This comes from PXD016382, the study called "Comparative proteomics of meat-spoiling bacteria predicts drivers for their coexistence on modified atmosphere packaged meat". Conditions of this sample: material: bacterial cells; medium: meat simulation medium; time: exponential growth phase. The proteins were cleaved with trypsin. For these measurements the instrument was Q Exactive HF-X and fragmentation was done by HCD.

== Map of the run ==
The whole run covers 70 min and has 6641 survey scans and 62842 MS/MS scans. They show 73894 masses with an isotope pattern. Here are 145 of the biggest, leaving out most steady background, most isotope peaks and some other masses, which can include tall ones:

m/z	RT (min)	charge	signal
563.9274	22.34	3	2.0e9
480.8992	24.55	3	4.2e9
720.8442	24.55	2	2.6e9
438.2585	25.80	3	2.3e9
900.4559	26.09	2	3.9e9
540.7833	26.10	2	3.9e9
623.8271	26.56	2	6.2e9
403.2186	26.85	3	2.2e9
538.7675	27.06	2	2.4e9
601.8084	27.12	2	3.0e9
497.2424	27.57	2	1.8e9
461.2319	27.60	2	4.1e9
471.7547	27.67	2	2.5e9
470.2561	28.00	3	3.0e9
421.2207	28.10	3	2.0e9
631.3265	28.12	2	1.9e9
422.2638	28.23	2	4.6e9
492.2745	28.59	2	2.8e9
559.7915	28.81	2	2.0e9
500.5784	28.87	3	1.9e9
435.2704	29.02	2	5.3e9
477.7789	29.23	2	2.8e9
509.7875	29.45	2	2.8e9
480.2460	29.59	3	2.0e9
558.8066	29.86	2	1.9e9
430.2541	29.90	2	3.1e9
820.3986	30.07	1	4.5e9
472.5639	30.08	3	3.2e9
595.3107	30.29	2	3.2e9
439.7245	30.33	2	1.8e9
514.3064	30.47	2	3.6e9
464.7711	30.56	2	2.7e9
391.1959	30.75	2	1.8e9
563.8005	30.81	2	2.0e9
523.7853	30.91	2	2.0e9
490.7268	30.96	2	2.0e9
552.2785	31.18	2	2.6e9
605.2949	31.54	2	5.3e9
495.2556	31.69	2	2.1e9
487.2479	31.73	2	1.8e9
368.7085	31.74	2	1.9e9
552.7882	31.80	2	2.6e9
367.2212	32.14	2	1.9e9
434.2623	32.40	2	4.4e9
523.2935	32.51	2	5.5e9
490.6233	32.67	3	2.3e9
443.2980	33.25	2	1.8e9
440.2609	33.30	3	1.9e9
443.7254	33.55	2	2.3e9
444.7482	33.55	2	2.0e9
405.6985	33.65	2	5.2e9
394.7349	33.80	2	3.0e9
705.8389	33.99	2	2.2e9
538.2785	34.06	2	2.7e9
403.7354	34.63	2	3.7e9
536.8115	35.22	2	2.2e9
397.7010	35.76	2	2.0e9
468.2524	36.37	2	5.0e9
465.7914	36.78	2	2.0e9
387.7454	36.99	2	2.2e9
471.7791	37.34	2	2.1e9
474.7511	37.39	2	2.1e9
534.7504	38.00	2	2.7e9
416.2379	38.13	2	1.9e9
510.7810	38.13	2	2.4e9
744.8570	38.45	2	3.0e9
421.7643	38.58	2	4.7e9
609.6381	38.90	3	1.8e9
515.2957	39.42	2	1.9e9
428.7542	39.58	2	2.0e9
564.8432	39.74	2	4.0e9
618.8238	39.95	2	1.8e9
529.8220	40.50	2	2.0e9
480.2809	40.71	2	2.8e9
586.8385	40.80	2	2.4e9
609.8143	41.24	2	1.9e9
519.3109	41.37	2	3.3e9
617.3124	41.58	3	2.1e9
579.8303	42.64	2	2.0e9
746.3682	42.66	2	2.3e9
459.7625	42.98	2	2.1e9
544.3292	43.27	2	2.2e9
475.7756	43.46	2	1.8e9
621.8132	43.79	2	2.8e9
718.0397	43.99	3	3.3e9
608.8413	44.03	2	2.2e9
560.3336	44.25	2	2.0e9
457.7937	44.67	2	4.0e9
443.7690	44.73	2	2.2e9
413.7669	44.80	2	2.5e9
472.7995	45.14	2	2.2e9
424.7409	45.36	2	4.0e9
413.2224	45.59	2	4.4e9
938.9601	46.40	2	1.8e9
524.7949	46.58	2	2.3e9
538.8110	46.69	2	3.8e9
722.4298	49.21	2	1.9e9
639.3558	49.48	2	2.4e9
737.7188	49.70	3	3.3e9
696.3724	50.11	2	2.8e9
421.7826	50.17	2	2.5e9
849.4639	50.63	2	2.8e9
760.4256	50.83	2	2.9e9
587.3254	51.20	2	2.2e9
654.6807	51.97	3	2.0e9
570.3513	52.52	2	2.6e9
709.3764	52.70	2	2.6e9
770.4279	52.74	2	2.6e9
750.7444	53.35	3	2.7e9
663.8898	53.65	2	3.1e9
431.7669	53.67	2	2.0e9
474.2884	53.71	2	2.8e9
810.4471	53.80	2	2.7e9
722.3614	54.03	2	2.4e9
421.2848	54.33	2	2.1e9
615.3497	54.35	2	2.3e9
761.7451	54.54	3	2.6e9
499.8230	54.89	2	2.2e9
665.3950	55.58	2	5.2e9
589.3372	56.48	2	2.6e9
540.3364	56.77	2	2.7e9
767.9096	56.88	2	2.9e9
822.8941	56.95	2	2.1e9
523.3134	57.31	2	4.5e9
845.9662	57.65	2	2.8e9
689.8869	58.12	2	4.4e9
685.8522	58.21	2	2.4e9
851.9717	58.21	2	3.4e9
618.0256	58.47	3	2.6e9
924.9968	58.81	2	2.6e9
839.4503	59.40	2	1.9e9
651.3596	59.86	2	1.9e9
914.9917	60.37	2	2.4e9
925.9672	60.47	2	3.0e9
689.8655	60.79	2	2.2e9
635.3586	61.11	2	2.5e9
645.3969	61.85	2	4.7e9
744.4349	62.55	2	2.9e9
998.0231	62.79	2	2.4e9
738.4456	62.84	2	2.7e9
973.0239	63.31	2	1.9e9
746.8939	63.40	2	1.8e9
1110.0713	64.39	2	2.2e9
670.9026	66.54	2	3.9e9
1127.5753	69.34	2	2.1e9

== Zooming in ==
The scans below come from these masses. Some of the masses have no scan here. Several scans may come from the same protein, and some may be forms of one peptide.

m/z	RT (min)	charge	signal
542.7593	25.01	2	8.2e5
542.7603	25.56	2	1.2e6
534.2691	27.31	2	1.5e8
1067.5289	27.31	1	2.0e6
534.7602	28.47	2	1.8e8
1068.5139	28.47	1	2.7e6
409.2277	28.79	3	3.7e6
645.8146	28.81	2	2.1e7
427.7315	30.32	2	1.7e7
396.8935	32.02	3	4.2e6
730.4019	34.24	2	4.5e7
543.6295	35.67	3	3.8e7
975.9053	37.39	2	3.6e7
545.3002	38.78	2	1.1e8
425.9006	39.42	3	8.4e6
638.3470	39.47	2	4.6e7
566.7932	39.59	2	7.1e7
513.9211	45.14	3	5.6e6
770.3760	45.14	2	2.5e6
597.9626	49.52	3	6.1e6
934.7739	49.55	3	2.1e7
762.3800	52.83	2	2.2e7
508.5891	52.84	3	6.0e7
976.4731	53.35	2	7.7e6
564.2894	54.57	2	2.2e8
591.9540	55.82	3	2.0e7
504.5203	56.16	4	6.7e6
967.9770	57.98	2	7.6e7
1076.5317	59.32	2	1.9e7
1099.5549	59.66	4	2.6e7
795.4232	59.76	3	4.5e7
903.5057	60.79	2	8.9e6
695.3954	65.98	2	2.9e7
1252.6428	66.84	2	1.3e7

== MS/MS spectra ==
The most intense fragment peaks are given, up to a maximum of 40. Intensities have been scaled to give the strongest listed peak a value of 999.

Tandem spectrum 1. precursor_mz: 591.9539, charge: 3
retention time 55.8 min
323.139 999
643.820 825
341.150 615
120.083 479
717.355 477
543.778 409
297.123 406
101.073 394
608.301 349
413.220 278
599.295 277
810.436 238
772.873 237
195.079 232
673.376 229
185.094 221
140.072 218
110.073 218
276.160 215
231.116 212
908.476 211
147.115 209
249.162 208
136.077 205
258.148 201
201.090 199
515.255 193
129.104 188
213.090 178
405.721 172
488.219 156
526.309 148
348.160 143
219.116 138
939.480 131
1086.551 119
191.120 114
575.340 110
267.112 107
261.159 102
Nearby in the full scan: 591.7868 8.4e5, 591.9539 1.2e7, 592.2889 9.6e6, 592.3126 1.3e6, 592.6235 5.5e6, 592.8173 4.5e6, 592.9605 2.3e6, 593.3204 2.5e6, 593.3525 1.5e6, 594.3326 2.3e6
ID: (pyro)-QTQFAEFEHFIHEK
ID confidence: near certain
Protein: Oligopeptidase F (pepF, A0AAW9K0X3)
Interpreted peaks:
* 323.139 = b3-H2O
* 643.820 = y10++
* 341.150 = b3
* 120.083 = immonium F
* 717.355 = y11++
* 543.778 = y8++
* 101.073 = immonium Q
* 608.301 = y9++
* 413.220 = y3
* 599.295 = y9-H2O++
* 810.436 = y6
* 772.873 = y12-NH3++
* 195.079 = b2-H2O
* 673.376 = y5
* 185.094 = a2
* 110.073 = immonium H
* 276.160 = y2
* 147.115 = y1
* 258.148 = y2-H2O
* 201.090 = internal AE
* 129.104 = y1-H2O
* 213.090 = b2
* 405.721 = y6++
* 488.219 = b4
* 526.309 = y4
* 348.160 = internal FAE
* 219.116 = internal FA
* 939.480 = y7
* 1086.551 = y8
* 191.120 = internal FA-CO
* 267.112 = internal EH

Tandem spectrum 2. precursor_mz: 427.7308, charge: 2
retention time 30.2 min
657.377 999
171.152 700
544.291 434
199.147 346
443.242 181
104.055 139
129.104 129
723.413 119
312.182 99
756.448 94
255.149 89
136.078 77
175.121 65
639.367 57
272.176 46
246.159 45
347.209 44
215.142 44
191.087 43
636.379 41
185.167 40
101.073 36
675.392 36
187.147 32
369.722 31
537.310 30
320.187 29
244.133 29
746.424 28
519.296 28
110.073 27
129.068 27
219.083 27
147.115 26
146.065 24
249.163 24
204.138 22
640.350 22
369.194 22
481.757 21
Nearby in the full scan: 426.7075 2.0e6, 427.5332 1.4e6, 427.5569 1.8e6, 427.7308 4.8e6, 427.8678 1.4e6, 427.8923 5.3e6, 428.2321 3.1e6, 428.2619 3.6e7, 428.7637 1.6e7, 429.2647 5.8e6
ID: MSVDKFK
ID confidence: very likely
Protein: DUF1831 domain-containing protein (RAK27_16450, A0AAW9K347)
Interpreted peaks:
* 104.055 = immonium M
* 129.104 = y1-H2O
* 723.413 = y6
* 191.087 = a2
* 636.379 = y5
* 537.310 = y4
* 519.296 = y4-H2O
* 219.083 = b2
* 147.115 = y1

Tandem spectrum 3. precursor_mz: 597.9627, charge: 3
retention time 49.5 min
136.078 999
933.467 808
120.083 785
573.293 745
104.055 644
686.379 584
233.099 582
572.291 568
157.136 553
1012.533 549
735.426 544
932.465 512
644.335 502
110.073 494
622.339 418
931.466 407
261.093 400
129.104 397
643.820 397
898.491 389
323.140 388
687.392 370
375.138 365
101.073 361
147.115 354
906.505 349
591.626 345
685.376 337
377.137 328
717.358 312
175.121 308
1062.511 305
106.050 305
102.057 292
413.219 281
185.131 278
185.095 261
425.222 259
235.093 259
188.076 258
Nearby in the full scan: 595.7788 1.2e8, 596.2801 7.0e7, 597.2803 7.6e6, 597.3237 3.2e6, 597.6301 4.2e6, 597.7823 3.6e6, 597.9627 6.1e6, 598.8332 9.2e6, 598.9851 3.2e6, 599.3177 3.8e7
ID: QTQFAEFEHFIHEK via the M+1 peak
ID confidence: long shot
Protein: Oligopeptidase F (pepF, A0AAW9K0X3), if the peptide is right
Interpreted peaks:
* 120.083 = immonium F
* 110.073 = immonium H
* 643.820 = y10++
* 101.073 = a1
* 147.115 = y1
* 591.626 = prec-H2O+++
* 717.358 = y11++
* 413.219 = y3

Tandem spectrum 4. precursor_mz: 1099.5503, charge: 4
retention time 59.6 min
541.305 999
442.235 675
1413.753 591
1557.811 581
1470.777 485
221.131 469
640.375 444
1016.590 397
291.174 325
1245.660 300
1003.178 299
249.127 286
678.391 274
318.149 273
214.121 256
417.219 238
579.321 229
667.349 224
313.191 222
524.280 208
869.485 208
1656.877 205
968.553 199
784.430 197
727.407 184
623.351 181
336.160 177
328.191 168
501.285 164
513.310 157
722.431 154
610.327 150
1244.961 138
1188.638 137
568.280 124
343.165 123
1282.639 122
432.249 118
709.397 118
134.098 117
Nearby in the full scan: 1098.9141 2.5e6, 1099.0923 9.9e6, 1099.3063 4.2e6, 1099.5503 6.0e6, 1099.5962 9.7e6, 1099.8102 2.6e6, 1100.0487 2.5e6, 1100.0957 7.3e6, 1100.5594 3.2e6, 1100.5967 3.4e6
ID: unassigned

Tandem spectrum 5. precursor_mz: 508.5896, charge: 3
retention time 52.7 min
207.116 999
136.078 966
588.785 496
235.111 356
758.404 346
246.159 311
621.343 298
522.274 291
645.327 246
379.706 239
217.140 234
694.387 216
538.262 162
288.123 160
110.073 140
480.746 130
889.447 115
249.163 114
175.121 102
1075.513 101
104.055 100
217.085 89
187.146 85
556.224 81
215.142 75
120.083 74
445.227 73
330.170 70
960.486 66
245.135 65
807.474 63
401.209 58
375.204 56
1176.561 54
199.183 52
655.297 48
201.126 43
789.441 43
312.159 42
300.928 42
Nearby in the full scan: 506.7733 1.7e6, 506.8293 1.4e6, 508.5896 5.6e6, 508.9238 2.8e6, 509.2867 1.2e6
ID: AYITDAMHVFEAR
ID confidence: near certain
Protein: Oligopeptidase F (pepF, A0AAW9K0X3)
Interpreted peaks:
* 207.116 = a2
* 136.078 = immonium Y
* 588.785 = y10++
* 235.111 = b2
* 758.404 = y6
* 246.159 = y2
* 621.343 = y5
* 522.274 = y4
* 645.327 = y11++
* 379.706 = y6++
* 538.262 = y9++
* 288.123 = internal TDA
* 110.073 = immonium H
* 480.746 = y8++
* 889.447 = y7
* 175.121 = y1
* 1075.513 = y9
* 104.055 = immonium M
* 217.085 = internal TD
* 187.146 = internal IT-CO
* 215.142 = internal IT
* 120.083 = immonium F
* 445.227 = y7++
* 330.170 = internal ITD
* 960.486 = y8
* 401.209 = internal ITDA
* 375.204 = y3
* 1176.561 = y10
* 312.159 = internal ITD-H2O

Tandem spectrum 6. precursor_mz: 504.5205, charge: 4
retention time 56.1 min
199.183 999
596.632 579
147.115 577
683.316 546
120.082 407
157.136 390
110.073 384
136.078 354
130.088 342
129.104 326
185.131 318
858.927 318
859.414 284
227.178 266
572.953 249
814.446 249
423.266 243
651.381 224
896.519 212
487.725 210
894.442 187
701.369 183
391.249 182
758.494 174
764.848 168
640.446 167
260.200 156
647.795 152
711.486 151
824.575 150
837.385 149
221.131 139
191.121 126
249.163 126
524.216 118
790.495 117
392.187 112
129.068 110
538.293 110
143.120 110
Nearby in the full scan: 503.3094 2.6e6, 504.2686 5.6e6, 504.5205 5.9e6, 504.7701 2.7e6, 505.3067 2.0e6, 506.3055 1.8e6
ID: ILAGEEHALEHYLDYLK via the M+1 peak
ID confidence: near certain
Protein: Oligopeptidase F (pepF, A0AAW9K0X3)
Interpreted peaks:
* 199.183 = a2
* 596.632 = y15+++
* 147.115 = y1
* 157.136 = internal LA-CO
* 110.073 = immonium H
* 136.078 = immonium Y
* 130.088 = y1-NH3
* 129.104 = y1-H2O
* 185.131 = internal LA
* 858.927 = y14++
* 227.178 = b2
* 572.953 = y14+++
* 814.446 = y6
* 423.266 = y3
* 651.381 = y5
* 894.442 = y15++
* 701.369 = y11++
* 260.200 = y2
* 392.187 = internal YLD
* 129.068 = internal AG
* 538.293 = y4

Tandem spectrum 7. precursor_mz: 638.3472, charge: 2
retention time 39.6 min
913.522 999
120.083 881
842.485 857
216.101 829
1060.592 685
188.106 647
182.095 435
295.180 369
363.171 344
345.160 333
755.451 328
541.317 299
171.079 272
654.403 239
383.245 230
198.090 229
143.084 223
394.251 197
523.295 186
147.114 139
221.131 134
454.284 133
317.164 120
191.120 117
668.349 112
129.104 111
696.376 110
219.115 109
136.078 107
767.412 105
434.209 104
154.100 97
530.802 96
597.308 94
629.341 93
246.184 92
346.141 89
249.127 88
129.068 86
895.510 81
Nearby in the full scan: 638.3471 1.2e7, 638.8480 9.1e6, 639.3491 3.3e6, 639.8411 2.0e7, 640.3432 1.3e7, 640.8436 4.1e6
ID: NTFASTLSAHVK
ID confidence: near certain
Protein: Oligopeptidase F (pepF, A0AAW9K0X3)
Interpreted peaks:
* 913.522 = y9
* 120.083 = immonium F
* 842.485 = y8
* 216.101 = b2
* 1060.592 = y10
* 188.106 = a2
* 363.171 = b3
* 345.160 = b3-H2O
* 755.451 = y7
* 541.317 = y5
* 654.403 = y6
* 383.245 = y3
* 198.090 = b2-H2O
* 147.114 = y1
* 221.131 = internal TF-CO
* 454.284 = y4
* 191.120 = internal FA-CO
* 129.104 = y1-H2O
* 219.115 = internal FA
* 434.209 = b4
* 530.802 = y10++
* 629.341 = prec-H2O++
* 246.184 = y2
* 346.141 = b3-NH3
* 249.127 = internal TF
* 895.510 = y9-H2O

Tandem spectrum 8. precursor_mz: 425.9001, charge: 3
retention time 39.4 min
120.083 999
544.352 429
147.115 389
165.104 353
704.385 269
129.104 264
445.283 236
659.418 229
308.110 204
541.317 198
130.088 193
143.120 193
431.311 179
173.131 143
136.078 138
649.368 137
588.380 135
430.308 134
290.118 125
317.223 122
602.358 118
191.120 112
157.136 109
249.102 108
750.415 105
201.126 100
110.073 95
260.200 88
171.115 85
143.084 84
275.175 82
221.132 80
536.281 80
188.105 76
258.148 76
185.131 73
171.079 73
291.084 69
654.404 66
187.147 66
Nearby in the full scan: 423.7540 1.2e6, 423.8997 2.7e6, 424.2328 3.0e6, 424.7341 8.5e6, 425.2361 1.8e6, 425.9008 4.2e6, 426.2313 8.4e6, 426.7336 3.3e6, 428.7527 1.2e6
Same neutral mass as scan 7, in a different charge state and at about the same time. Recurring here: that scan's y1, y5 and y6.
ID: NTFASTLSAHVK
ID confidence: very likely
Protein: Oligopeptidase F (pepF, A0AAW9K0X3)
Interpreted peaks:
* 120.083 = immonium F
* 147.115 = y1
* 541.317 = y5
* 130.088 = y1-NH3
* 110.073 = immonium H
* 188.105 = a2
* 654.404 = y6

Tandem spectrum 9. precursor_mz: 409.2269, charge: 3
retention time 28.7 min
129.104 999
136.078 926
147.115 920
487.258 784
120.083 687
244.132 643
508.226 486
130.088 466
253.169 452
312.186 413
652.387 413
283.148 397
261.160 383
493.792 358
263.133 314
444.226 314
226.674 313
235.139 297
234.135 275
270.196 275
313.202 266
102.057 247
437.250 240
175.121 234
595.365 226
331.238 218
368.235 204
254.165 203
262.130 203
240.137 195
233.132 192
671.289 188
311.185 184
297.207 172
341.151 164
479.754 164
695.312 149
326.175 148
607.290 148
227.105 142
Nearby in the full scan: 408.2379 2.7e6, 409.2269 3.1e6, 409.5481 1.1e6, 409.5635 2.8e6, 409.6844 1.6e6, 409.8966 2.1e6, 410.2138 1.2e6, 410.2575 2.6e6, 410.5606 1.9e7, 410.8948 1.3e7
ID: IRPLDGSPENK
ID confidence: near certain
Protein: DUF1831 domain-containing protein (RAK27_16450, A0AAW9K347)
Interpreted peaks:
* 129.104 = y1-H2O
* 147.115 = y1
* 487.258 = y4
* 244.132 = y4++
* 130.088 = y1-NH3
* 253.169 = b2-NH3
* 652.387 = b6
* 261.160 = y2
* 270.196 = b2
* 102.057 = immonium E
* 175.121 = b3-H2O++
* 595.365 = b5
* 341.151 = internal PEN
* 326.175 = internal PLD

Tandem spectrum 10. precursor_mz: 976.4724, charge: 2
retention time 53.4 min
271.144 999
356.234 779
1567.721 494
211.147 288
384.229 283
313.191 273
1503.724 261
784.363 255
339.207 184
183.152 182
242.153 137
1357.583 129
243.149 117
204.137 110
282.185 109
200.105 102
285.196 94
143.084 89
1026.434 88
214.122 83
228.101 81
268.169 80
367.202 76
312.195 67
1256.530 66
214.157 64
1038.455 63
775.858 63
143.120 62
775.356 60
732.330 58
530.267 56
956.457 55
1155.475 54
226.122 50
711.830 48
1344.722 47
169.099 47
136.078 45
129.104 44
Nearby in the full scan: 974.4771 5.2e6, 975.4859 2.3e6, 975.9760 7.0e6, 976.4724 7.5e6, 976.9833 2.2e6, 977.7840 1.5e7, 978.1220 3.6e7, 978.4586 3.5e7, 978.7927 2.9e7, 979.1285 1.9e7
ID: AAAGIPLTTEFM(ox)SDYYGK via the M+1 peak
ID confidence: near certain
Protein: Oligopeptidase F (pepF, A0AAW9K0X3)
Interpreted peaks:
* 271.144 = b4
* 356.234 = a5
* 1567.721 = y13
* 211.147 = internal IP
* 384.229 = b5
* 313.191 = internal AAGI
* 1503.724 = y13-CH4SO
* 784.363 = y13++
* 339.207 = internal AGIP
* 183.152 = internal IP-CO
* 242.153 = internal AGI
* 1357.583 = y11
* 243.149 = a4
* 204.137 = y2
* 200.105 = internal AAG
* 143.084 = b2
* 1026.434 = y8
* 214.122 = b3
* 268.169 = internal GIP
* 367.202 = y3
* 312.195 = internal PLT
* 1256.530 = y10
* 775.858 = y13-H2O++ isotope
* 775.356 = y13-H2O++
* 732.330 = y6
* 530.267 = y4
* 1155.475 = y9
* 136.078 = immonium Y
* 129.104 = y1-H2O

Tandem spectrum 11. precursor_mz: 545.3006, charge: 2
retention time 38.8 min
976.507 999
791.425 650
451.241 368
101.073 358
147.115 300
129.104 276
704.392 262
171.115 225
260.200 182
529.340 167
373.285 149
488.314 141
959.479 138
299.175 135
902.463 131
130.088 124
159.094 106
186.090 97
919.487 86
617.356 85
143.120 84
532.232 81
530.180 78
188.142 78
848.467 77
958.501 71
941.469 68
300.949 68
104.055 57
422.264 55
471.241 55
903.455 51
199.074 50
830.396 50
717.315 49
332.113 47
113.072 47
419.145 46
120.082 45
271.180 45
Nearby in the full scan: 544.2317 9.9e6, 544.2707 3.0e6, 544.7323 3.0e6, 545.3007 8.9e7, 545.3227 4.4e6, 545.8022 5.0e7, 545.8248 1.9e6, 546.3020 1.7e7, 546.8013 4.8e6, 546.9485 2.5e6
ID: IGQSSEDLLK
ID confidence: near certain
Protein: Oligopeptidase F (pepF, A0AAW9K0X3)
Interpreted peaks:
* 976.507 = y9
* 791.425 = y7
* 451.241 = y8-H2O++
* 101.073 = immonium Q
* 147.115 = y1
* 129.104 = y1-H2O
* 704.392 = y6
* 171.115 = b2
* 260.200 = y2
* 373.285 = y3
* 488.314 = y4
* 959.479 = y9-NH3
* 299.175 = b3
* 902.463 = y8-NH3
* 130.088 = y1-NH3
* 186.090 = internal GQ
* 919.487 = y8
* 617.356 = y5
* 143.120 = a2
* 958.501 = y9-H2O
* 830.396 = b8
* 717.315 = b7
* 332.113 = internal SED
* 419.145 = internal SSED
* 271.180 = a3

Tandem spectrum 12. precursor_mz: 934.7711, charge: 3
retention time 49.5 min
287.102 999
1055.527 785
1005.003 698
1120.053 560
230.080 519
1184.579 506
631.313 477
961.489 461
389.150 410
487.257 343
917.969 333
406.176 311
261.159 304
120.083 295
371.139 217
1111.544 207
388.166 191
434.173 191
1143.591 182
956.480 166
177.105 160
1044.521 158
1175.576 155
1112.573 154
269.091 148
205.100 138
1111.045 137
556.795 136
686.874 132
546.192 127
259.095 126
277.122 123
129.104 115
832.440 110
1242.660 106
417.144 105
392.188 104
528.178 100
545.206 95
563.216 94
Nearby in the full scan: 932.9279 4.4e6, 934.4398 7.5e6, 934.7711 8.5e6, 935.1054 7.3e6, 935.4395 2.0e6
ID: DNGFEETSSGNYQFIRPLDGSPENK via the M+1 peak
ID confidence: near certain
Protein: DUF1831 domain-containing protein (RAK27_16450, A0AAW9K347)
Interpreted peaks:
* 287.102 = b3
* 1055.527 = y19++
* 1005.003 = y18++
* 1120.053 = y20++
* 230.080 = b2
* 1184.579 = y21++
* 631.313 = y6
* 961.489 = y17++
* 487.257 = y4
* 917.969 = y16++
* 406.176 = a4
* 261.159 = y2
* 120.083 = immonium F
* 1111.544 = y20-NH3++
* 434.173 = b4
* 956.480 = y9
* 177.105 = internal GF-CO
* 1175.576 = y21-H2O++
* 269.091 = b3-H2O
* 205.100 = internal GF
* 1111.045 = y20-H2O++
* 556.795 = y10++
* 686.874 = y12++
* 546.192 = b5-NH3
* 259.095 = internal EE
* 277.122 = internal FE
* 129.104 = y1-H2O
* 832.440 = y14++
* 417.144 = b4-NH3
* 545.206 = b5-H2O
* 563.216 = b5

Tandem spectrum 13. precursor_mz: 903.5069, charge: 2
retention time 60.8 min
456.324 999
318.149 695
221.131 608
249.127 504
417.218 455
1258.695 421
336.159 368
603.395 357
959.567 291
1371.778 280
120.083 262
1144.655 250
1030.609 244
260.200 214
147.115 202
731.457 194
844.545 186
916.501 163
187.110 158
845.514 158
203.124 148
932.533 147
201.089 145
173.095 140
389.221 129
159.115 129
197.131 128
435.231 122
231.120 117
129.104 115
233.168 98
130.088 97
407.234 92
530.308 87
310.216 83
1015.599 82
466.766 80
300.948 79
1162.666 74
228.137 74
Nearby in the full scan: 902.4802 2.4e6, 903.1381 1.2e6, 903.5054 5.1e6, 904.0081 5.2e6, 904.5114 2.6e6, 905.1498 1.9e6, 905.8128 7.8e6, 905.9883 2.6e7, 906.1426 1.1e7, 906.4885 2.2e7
ID: TFSVLNNADIQFPVIK
ID confidence: near certain
Protein: Oligopeptidase F (pepF, A0AAW9K0X3)
Interpreted peaks:
* 456.324 = y4
* 318.149 = b3-H2O
* 221.131 = a2
* 249.127 = b2
* 417.218 = b4-H2O
* 1258.695 = y11
* 336.159 = b3
* 603.395 = y5
* 959.567 = y8
* 1371.778 = y12
* 120.083 = immonium F
* 1144.655 = y10
* 1030.609 = y9
* 260.200 = y2
* 147.115 = y1
* 731.457 = y6
* 844.545 = y7
* 187.110 = internal SV
* 389.221 = internal IQF
* 159.115 = internal SV-CO
* 197.131 = internal PV
* 435.231 = b4
* 129.104 = y1-H2O
* 130.088 = y1-NH3
* 407.234 = a4
* 530.308 = b5-H2O
* 310.216 = internal PVI
* 228.137 = internal LN

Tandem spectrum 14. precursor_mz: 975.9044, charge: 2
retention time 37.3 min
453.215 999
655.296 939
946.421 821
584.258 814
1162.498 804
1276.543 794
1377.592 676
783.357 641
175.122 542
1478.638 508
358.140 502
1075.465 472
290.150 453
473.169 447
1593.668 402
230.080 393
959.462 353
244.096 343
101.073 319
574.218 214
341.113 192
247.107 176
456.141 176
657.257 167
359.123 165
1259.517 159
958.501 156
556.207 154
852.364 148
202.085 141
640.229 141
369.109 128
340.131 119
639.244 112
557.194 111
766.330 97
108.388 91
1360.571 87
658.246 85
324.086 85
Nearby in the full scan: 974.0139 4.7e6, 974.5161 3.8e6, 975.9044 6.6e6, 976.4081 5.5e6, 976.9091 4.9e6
ID: NDQDTTNSEYQAMYDR
ID confidence: near certain
Protein: Oligopeptidase F (pepF, A0AAW9K0X3)
Interpreted peaks:
* 453.215 = y3
* 655.296 = y5
* 946.421 = y7
* 584.258 = y4
* 1162.498 = y9
* 1276.543 = y10
* 1377.592 = y11
* 783.357 = y6
* 175.122 = y1
* 1478.638 = y12
* 358.140 = b3
* 1075.465 = y8
* 290.150 = y2
* 473.169 = b4
* 1593.668 = y13
* 230.080 = b2
* 244.096 = internal DQ
* 101.073 = immonium Q
* 574.218 = b5
* 341.113 = b3-NH3
* 456.141 = b4-NH3
* 657.257 = b6-H2O
* 359.123 = internal DQD
* 1259.517 = y10-NH3
* 556.207 = b5-H2O
* 852.364 = y14-H2O++
* 202.085 = a2
* 340.131 = b3-H2O
* 557.194 = b5-NH3
* 766.330 = y6-NH3
* 1360.571 = y11-NH3
* 658.246 = b6-NH3

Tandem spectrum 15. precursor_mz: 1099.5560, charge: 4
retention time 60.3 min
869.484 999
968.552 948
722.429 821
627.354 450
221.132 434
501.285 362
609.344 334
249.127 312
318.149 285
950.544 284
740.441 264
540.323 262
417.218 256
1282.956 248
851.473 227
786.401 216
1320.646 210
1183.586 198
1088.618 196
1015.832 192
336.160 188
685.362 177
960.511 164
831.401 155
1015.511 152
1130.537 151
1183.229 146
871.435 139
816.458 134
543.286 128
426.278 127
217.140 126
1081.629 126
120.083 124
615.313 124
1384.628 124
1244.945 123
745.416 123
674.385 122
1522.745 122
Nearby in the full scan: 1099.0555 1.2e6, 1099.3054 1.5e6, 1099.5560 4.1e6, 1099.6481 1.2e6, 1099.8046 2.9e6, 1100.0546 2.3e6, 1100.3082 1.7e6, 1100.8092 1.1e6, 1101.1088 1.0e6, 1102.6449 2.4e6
ID: unidentified

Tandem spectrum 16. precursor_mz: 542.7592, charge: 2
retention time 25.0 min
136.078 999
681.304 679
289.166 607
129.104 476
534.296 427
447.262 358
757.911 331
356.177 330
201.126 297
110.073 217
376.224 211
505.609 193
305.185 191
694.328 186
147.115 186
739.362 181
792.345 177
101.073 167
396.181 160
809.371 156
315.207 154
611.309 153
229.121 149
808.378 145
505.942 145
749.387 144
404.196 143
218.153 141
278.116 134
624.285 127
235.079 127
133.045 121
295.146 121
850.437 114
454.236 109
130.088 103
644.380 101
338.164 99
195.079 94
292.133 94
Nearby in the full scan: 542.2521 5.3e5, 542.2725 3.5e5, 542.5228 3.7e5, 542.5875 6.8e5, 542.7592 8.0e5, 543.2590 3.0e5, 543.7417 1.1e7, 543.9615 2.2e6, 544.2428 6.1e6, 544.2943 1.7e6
ID: no peptide assigned

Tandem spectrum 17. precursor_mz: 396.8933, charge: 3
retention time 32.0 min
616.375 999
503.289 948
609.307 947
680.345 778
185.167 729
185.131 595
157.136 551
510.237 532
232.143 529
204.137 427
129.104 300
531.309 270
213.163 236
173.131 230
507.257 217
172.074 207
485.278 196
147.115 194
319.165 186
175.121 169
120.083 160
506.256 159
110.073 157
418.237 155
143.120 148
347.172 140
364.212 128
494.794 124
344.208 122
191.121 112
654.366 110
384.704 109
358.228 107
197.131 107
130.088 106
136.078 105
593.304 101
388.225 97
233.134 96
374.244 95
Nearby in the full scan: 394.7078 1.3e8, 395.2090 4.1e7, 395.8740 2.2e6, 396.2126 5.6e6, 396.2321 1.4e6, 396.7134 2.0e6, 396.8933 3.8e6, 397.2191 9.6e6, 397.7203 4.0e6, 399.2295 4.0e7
ID: unassigned

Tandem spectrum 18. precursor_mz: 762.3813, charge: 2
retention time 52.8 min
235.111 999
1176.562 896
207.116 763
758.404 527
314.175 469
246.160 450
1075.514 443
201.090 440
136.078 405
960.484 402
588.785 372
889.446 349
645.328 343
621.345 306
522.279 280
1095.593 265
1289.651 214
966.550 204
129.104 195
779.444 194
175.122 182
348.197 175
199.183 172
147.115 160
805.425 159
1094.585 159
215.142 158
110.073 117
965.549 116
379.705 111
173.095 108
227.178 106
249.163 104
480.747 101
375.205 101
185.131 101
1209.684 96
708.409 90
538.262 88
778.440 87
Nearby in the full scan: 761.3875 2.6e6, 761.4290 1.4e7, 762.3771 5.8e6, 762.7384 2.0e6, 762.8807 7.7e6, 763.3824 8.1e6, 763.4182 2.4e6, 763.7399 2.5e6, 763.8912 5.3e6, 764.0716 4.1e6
The same neutral mass as scan 5, in a different charge state and at about the same time. Recurring here: scan 5's y7, y8, y8++, y9, y9++, y10, y10++ and y11++.
ID: AYITDAMHVFEAR
ID confidence: near certain
Protein: Oligopeptidase F (pepF, A0AAW9K0X3)
Interpreted peaks:
* 235.111 = b2
* 1176.562 = y10
* 207.116 = a2
* 758.404 = y6
* 246.160 = y2
* 1075.514 = y9
* 201.090 = internal EA
* 136.078 = immonium Y
* 960.484 = y8
* 588.785 = y10++
* 889.446 = y7
* 645.328 = y11++
* 621.345 = y5
* 522.279 = y4
* 1289.651 = y11
* 175.122 = y1
* 348.197 = b3
* 215.142 = internal IT
* 110.073 = immonium H
* 379.705 = y6++
* 173.095 = internal EA-CO
* 480.747 = y8++
* 375.205 = y3
* 538.262 = y9++

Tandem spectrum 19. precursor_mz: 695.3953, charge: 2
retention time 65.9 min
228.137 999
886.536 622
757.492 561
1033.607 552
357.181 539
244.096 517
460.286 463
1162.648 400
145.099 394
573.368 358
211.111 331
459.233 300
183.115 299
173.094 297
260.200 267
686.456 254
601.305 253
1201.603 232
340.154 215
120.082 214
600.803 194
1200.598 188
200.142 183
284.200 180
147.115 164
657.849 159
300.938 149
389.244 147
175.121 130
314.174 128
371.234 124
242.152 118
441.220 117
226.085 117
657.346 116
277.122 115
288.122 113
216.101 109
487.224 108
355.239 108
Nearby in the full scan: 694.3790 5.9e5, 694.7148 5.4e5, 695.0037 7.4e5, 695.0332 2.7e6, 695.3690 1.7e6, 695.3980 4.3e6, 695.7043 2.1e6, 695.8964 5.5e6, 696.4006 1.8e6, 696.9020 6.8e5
ID: LNEFEALIAELK
ID confidence: near certain
Protein: Oligopeptidase F (pepF, A0AAW9K0X3)
Interpreted peaks:
* 228.137 = b2
* 886.536 = y8
* 757.492 = y7
* 1033.607 = y9
* 357.181 = b3
* 244.096 = internal NE
* 460.286 = y4
* 1162.648 = y10
* 573.368 = y5
* 211.111 = b2-NH3
* 260.200 = y2
* 686.456 = y6
* 340.154 = b3-NH3
* 120.082 = immonium F
* 200.142 = a2
* 147.115 = y1
* 389.244 = y3
* 314.174 = internal EAL
* 371.234 = y3-H2O
* 226.085 = internal NE-H2O
* 277.122 = internal EF
* 216.101 = internal NE-CO
* 487.224 = b4-NH3

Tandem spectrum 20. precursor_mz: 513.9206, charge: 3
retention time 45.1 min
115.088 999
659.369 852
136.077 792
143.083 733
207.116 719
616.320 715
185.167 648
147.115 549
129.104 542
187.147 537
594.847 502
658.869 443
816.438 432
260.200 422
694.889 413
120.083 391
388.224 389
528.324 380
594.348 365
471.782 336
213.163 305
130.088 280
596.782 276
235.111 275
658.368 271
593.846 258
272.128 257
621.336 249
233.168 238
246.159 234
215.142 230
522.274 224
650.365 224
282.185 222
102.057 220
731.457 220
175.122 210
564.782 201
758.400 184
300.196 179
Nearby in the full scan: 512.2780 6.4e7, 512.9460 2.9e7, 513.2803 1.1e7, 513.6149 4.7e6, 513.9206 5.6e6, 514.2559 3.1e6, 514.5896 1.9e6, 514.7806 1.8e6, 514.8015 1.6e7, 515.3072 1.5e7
Relative to scan 18, this peptide measures about 15.99 Da heavier. Shared peaks include scan 18's b2, y1, y2, y4 and y6. Moved by the same mass, divided by the ion's charge: that scan's y10++ to 596.782.
ID: AYITDAM(ox)HVFEAR
ID confidence: near certain
Protein: Oligopeptidase F (pepF, A0AAW9K0X3)
Interpreted peaks:
* 136.077 = immonium Y
* 207.116 = a2
* 120.083 = immonium F
* 596.782 = y10++
* 235.111 = b2
* 246.159 = y2
* 522.274 = y4
* 102.057 = immonium E
* 175.122 = y1
* 564.782 = y10-CH4SO++
* 758.400 = y6
Probably mixed in: IVSIPMPSGK, charge 2, m/z 514.80; its peaks: y1 147.115, b2 213.163, b3 300.196, y4 388.224, y6 616.320, y8 816.438

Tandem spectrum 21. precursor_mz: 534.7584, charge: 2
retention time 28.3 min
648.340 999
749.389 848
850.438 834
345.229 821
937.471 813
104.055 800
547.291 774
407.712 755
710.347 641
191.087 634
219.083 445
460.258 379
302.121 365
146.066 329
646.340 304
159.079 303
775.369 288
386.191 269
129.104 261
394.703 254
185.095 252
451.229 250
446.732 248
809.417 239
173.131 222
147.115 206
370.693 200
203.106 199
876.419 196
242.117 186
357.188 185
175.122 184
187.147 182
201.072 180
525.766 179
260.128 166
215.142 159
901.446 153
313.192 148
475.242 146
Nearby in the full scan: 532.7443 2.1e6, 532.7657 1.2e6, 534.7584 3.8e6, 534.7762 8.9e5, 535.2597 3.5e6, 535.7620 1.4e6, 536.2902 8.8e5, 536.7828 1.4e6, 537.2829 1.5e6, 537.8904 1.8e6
ID: MSTTTSN(deam)GLR
ID confidence: near certain
Protein: DUF1831 domain-containing protein (RAK27_16450, A0AAW9K347)
Interpreted peaks:
* 648.340 = y6
* 749.389 = y7
* 850.438 = y8
* 345.229 = y3
* 937.471 = y9
* 104.055 = immonium M
* 547.291 = y5
* 191.087 = a2
* 219.083 = b2
* 460.258 = y4
* 302.121 = b3-H2O
* 185.095 = internal TT-H2O
* 203.106 = internal TT
* 175.122 = y1
* 201.072 = b2-H2O

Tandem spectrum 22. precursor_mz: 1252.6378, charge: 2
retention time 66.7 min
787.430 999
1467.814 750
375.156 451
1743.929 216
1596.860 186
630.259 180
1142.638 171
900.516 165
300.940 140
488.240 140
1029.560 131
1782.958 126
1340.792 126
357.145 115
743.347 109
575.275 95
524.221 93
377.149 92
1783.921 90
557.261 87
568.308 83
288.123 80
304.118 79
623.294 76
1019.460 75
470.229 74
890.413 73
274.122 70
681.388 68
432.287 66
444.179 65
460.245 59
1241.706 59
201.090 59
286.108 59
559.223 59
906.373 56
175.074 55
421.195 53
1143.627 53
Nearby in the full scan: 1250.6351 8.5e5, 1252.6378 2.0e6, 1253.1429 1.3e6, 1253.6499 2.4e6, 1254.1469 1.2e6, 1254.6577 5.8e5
ID: SSEAISWFEPEVLEIPEETLAK
ID confidence: near certain
Protein: Oligopeptidase F (pepF, A0AAW9K0X3)
Interpreted peaks:
* 787.430 = y7
* 1467.814 = y13
* 375.156 = b4
* 1743.929 = y15
* 1596.860 = y14
* 1142.638 = y10
* 900.516 = y8
* 488.240 = b5
* 1029.560 = y9
* 357.145 = b4-H2O
* 743.347 = b7-H2O
* 575.275 = b6
* 557.261 = b6-H2O
* 568.308 = internal PEVLE
* 288.123 = internal SEA
* 304.118 = b3
* 1019.460 = b9-H2O
* 470.229 = b5-H2O
* 890.413 = b8-H2O
* 274.122 = internal SW
* 681.388 = internal PEVLEI
* 432.287 = y4
* 460.245 = a5
* 1241.706 = y11
* 201.090 = internal EA
* 286.108 = b3-H2O
* 175.074 = b2
* 421.195 = internal SWF

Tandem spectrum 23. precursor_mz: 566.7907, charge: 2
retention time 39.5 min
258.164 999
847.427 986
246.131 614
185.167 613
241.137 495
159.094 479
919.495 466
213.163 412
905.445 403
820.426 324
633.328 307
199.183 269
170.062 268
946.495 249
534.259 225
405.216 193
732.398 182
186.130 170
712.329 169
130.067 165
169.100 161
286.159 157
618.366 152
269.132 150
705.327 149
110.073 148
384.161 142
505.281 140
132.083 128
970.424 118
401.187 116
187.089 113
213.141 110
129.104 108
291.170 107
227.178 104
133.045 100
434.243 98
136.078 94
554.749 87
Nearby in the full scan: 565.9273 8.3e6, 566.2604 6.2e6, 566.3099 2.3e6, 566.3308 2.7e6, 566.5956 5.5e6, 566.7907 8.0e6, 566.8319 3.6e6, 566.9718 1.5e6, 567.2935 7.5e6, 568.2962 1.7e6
ID: WVDVVENSGK
ID confidence: near certain
Protein: Oligopeptidase F (pepF, A0AAW9K0X3)
Interpreted peaks:
* 258.164 = a2
* 847.427 = y8
* 159.094 = immonium W
* 633.328 = y6
* 946.495 = y9
* 534.259 = y5
* 405.216 = y4
* 732.398 = y7
* 286.159 = b2
* 401.187 = b3
* 129.104 = y1-H2O
* 291.170 = y3

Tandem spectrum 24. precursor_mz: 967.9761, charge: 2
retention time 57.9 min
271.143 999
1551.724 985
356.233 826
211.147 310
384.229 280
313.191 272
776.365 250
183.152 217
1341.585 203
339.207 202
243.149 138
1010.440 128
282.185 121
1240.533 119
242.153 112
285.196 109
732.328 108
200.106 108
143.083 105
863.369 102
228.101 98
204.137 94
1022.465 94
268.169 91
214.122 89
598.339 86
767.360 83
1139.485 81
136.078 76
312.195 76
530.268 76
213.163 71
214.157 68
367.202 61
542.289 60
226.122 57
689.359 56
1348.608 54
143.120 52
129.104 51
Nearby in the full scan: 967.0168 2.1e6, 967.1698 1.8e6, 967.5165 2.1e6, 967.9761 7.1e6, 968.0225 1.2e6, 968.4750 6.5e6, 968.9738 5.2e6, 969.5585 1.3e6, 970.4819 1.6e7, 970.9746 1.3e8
ID: AAAGIPLTTEFMSDYYGK
ID confidence: near certain
Protein: Oligopeptidase F (pepF, A0AAW9K0X3)
Interpreted peaks:
* 271.143 = b4
* 1551.724 = y13
* 356.233 = a5
* 211.147 = internal IP
* 384.229 = b5
* 313.191 = internal AAGI
* 776.365 = y13++
* 183.152 = internal IP-CO
* 1341.585 = y11
* 339.207 = internal AGIP
* 243.149 = a4
* 1010.440 = y8
* 1240.533 = y10
* 242.153 = internal AGI
* 732.328 = y6
* 200.106 = internal AAG
* 143.083 = b2
* 863.369 = y7
* 204.137 = y2
* 268.169 = internal GIP
* 214.122 = b3
* 767.360 = y13-H2O++
* 1139.485 = y9
* 136.078 = immonium Y
* 312.195 = internal PLT
* 530.268 = y4
* 367.202 = y3
* 542.289 = internal PLTTE
* 689.359 = internal PLTTEF
* 129.104 = y1-H2O

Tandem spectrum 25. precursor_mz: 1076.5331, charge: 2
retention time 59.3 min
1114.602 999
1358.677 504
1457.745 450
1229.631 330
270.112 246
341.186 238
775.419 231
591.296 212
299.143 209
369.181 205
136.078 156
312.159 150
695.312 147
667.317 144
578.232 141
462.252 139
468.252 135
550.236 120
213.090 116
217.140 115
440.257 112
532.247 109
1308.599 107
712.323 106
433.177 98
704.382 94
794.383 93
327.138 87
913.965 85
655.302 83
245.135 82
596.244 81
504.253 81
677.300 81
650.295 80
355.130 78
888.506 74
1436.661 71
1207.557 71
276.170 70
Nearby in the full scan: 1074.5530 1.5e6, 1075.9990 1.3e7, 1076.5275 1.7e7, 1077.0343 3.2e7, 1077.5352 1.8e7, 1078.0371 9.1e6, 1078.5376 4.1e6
ID: YYGPDVVEDPEIAIEWTR
ID confidence: near certain
Protein: Oligopeptidase F (pepF, A0AAW9K0X3)
Interpreted peaks:
* 1114.602 = y9
* 1358.677 = y11
* 1457.745 = y12
* 1229.631 = y10
* 270.112 = internal GPD
* 775.419 = y6
* 591.296 = y4
* 299.143 = a2
* 369.181 = internal GPDV
* 136.078 = immonium Y
* 312.159 = internal PDV
* 695.312 = b6
* 667.317 = a6
* 578.232 = b5-H2O
* 462.252 = y3
* 213.090 = internal PD
* 433.177 = internal YGPD
* 704.382 = y5
* 794.383 = b7
* 327.138 = b2
* 655.302 = internal PDVVED
* 596.244 = b5
* 677.300 = b6-H2O
* 888.506 = y7
* 276.170 = y2

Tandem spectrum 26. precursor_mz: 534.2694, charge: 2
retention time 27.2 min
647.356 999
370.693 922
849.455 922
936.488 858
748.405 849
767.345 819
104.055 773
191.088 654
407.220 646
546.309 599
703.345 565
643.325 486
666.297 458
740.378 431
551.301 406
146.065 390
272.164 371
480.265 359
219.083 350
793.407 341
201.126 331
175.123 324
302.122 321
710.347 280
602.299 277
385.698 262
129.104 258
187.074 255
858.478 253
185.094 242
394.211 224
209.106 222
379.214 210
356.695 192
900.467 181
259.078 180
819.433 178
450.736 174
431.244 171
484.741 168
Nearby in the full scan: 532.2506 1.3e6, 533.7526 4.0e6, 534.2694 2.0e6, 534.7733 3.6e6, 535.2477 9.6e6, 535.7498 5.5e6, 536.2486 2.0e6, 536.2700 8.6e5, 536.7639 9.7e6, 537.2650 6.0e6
Compared with scan 21, this peptide measures about 0.98 Da lighter. The peaks in common include that scan's b2 and y1. Moved by the same mass: that scan's y5 to 546.309, y6 to 647.356, y7 to 748.405, y8 to 849.455, y9 to 936.488.
ID: MSTTTSNGLR
ID confidence: near certain
Protein: DUF1831 domain-containing protein (RAK27_16450, A0AAW9K347)
Interpreted peaks:
* 647.356 = y6
* 849.455 = y8
* 936.488 = y9
* 748.405 = y7
* 104.055 = immonium M
* 191.088 = a2
* 546.309 = y5
* 219.083 = b2
* 175.123 = y1
* 302.122 = b3-H2O

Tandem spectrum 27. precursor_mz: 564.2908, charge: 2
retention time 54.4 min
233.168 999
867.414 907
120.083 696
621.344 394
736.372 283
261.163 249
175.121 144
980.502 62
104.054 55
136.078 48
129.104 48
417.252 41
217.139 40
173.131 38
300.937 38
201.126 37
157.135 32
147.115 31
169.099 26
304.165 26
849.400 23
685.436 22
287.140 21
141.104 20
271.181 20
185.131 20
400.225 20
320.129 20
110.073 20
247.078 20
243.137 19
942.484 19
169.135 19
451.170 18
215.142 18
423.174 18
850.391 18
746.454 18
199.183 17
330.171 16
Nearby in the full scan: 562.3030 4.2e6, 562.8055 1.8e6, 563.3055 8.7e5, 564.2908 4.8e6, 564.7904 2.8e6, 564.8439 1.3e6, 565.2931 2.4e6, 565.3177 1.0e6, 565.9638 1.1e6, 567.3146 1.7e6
ID: FIMDGFIER
ID confidence: near certain
Protein: DUF1831 domain-containing protein (RAK27_16450, A0AAW9K347)
Interpreted peaks:
* 233.168 = a2
* 867.414 = y7
* 120.083 = immonium F
* 621.344 = y5
* 736.372 = y6
* 261.163 = b2
* 175.121 = y1
* 980.502 = y8
* 104.054 = immonium M
* 417.252 = y3
* 304.165 = y2
* 849.400 = y7-H2O
* 287.140 = y2-NH3
* 400.225 = y3-NH3
* 320.129 = internal DGF
* 247.078 = internal MD
* 243.137 = internal IE
* 451.170 = internal MDGF
* 215.142 = internal IE-CO
* 850.391 = y7-NH3

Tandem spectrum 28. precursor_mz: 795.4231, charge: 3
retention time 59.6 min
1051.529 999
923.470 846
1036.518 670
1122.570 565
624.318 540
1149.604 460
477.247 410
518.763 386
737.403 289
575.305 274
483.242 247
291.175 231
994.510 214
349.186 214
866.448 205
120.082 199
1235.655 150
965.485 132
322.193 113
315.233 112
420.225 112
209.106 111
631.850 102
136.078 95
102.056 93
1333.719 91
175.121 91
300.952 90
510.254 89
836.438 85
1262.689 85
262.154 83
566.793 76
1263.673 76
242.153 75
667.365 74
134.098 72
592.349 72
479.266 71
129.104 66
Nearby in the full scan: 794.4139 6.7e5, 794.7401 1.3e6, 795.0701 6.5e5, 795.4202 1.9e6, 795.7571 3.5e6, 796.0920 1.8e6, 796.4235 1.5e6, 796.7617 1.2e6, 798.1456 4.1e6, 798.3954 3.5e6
ID: AHILSANEEALLAGAGEIFGASSR
ID confidence: near certain
Protein: Oligopeptidase F (pepF, A0AAW9K0X3)
Interpreted peaks:
* 1051.529 = y11
* 923.470 = y9
* 1036.518 = b10
* 1122.570 = y12
* 624.318 = y6
* 1149.604 = b11
* 477.247 = y5
* 518.763 = b10++
* 737.403 = y7
* 575.305 = b11++
* 483.242 = b9++
* 994.510 = y10
* 349.186 = y3
* 866.448 = y8
* 120.082 = immonium F
* 1235.655 = y13
* 965.485 = b9
* 322.193 = b3
* 420.225 = y4
* 209.106 = b2
* 631.850 = b12++
* 102.056 = immonium E
* 1333.719 = b13
* 175.121 = y1
* 510.254 = b10-NH3++
* 836.438 = b8
* 1262.689 = b12
* 262.154 = y2
* 566.793 = b11-NH3++
* 242.153 = internal LAG
* 667.365 = b13++

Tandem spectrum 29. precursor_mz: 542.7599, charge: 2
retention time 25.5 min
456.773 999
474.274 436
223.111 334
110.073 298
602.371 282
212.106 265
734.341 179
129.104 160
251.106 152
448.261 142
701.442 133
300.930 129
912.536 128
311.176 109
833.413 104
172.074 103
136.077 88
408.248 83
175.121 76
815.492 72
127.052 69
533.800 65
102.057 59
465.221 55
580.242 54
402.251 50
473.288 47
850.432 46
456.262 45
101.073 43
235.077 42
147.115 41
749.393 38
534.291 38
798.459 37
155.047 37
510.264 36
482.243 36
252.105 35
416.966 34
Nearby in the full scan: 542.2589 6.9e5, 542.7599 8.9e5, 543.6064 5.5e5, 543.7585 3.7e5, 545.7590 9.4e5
ID: no peptide assigned

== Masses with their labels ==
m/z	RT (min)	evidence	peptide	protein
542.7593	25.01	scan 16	no label	-
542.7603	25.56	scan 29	no label	-
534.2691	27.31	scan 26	MSTTTSNGLR	DUF1831 domain-containing protein (A0AAW9K347)
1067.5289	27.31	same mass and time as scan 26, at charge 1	MSTTTSNGLR	DUF1831 domain-containing protein (A0AAW9K347)
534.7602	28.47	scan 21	MSTTTSN(deam)GLR	DUF1831 domain-containing protein (A0AAW9K347)
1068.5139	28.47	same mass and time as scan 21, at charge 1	MSTTTSN(deam)GLR	DUF1831 domain-containing protein (A0AAW9K347)
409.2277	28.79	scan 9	IRPLDGSPENK	DUF1831 domain-containing protein (A0AAW9K347)
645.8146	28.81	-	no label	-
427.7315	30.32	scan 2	MSVDKFK	DUF1831 domain-containing protein (A0AAW9K347)
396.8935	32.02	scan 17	no label	-
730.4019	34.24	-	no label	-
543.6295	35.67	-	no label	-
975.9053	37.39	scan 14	NDQDTTNSEYQAMYDR	pepF
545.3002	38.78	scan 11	IGQSSEDLLK	pepF
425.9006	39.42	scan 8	NTFASTLSAHVK	pepF
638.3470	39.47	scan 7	NTFASTLSAHVK	pepF
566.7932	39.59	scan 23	WVDVVENSGK	pepF
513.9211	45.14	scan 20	AYITDAM(ox)HVFEAR	pepF
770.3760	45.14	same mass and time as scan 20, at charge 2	AYITDAM(ox)HVFEAR	pepF
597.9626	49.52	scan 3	QTQFAEFEHFIHEK via the M+1 peak (only a guess)	pepF, if the peptide is right
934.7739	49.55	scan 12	DNGFEETSSGNYQFIRPLDGSPENK via the M+1 peak	DUF1831 domain-containing protein (A0AAW9K347)
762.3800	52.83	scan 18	AYITDAMHVFEAR	pepF
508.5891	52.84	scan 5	AYITDAMHVFEAR	pepF
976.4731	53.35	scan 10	AAAGIPLTTEFM(ox)SDYYGK via the M+1 peak	pepF
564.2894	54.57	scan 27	FIMDGFIER	DUF1831 domain-containing protein (A0AAW9K347)
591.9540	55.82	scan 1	(pyro)-QTQFAEFEHFIHEK	pepF
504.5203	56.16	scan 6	ILAGEEHALEHYLDYLK via the M+1 peak	pepF
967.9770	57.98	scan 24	AAAGIPLTTEFMSDYYGK	pepF
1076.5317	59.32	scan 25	YYGPDVVEDPEIAIEWTR	pepF
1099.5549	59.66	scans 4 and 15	no label	-
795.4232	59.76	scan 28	AHILSANEEALLAGAGEIFGASSR	pepF
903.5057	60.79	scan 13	TFSVLNNADIQFPVIK	pepF
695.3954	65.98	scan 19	LNEFEALIAELK	pepF
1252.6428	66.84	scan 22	SSEAISWFEPEVLEIPEETLAK	pepF

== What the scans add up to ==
- Scans 1, 5, 6, 7, 8, 10, 11, 13, 14, 18, 19, 20, 22, 23, 24, 25 and 28: 13 peptides of Oligopeptidase F (pepF, A0AAW9K0X3). These scans cover residues 52-61, 84-99, 107-128, 151-190, 232-243, 351-360, 462-493, 498-515, 542-558 and 580-604 of its 605 residues. Scan 3 may belong here too.
- Scans 2, 9, 12, 21, 26 and 27: 5 peptides of DUF1831 domain-containing protein (RAK27_16450, A0AAW9K347). These scans cover residues 29-53, 71-80 and 92-107 of its 114 residues.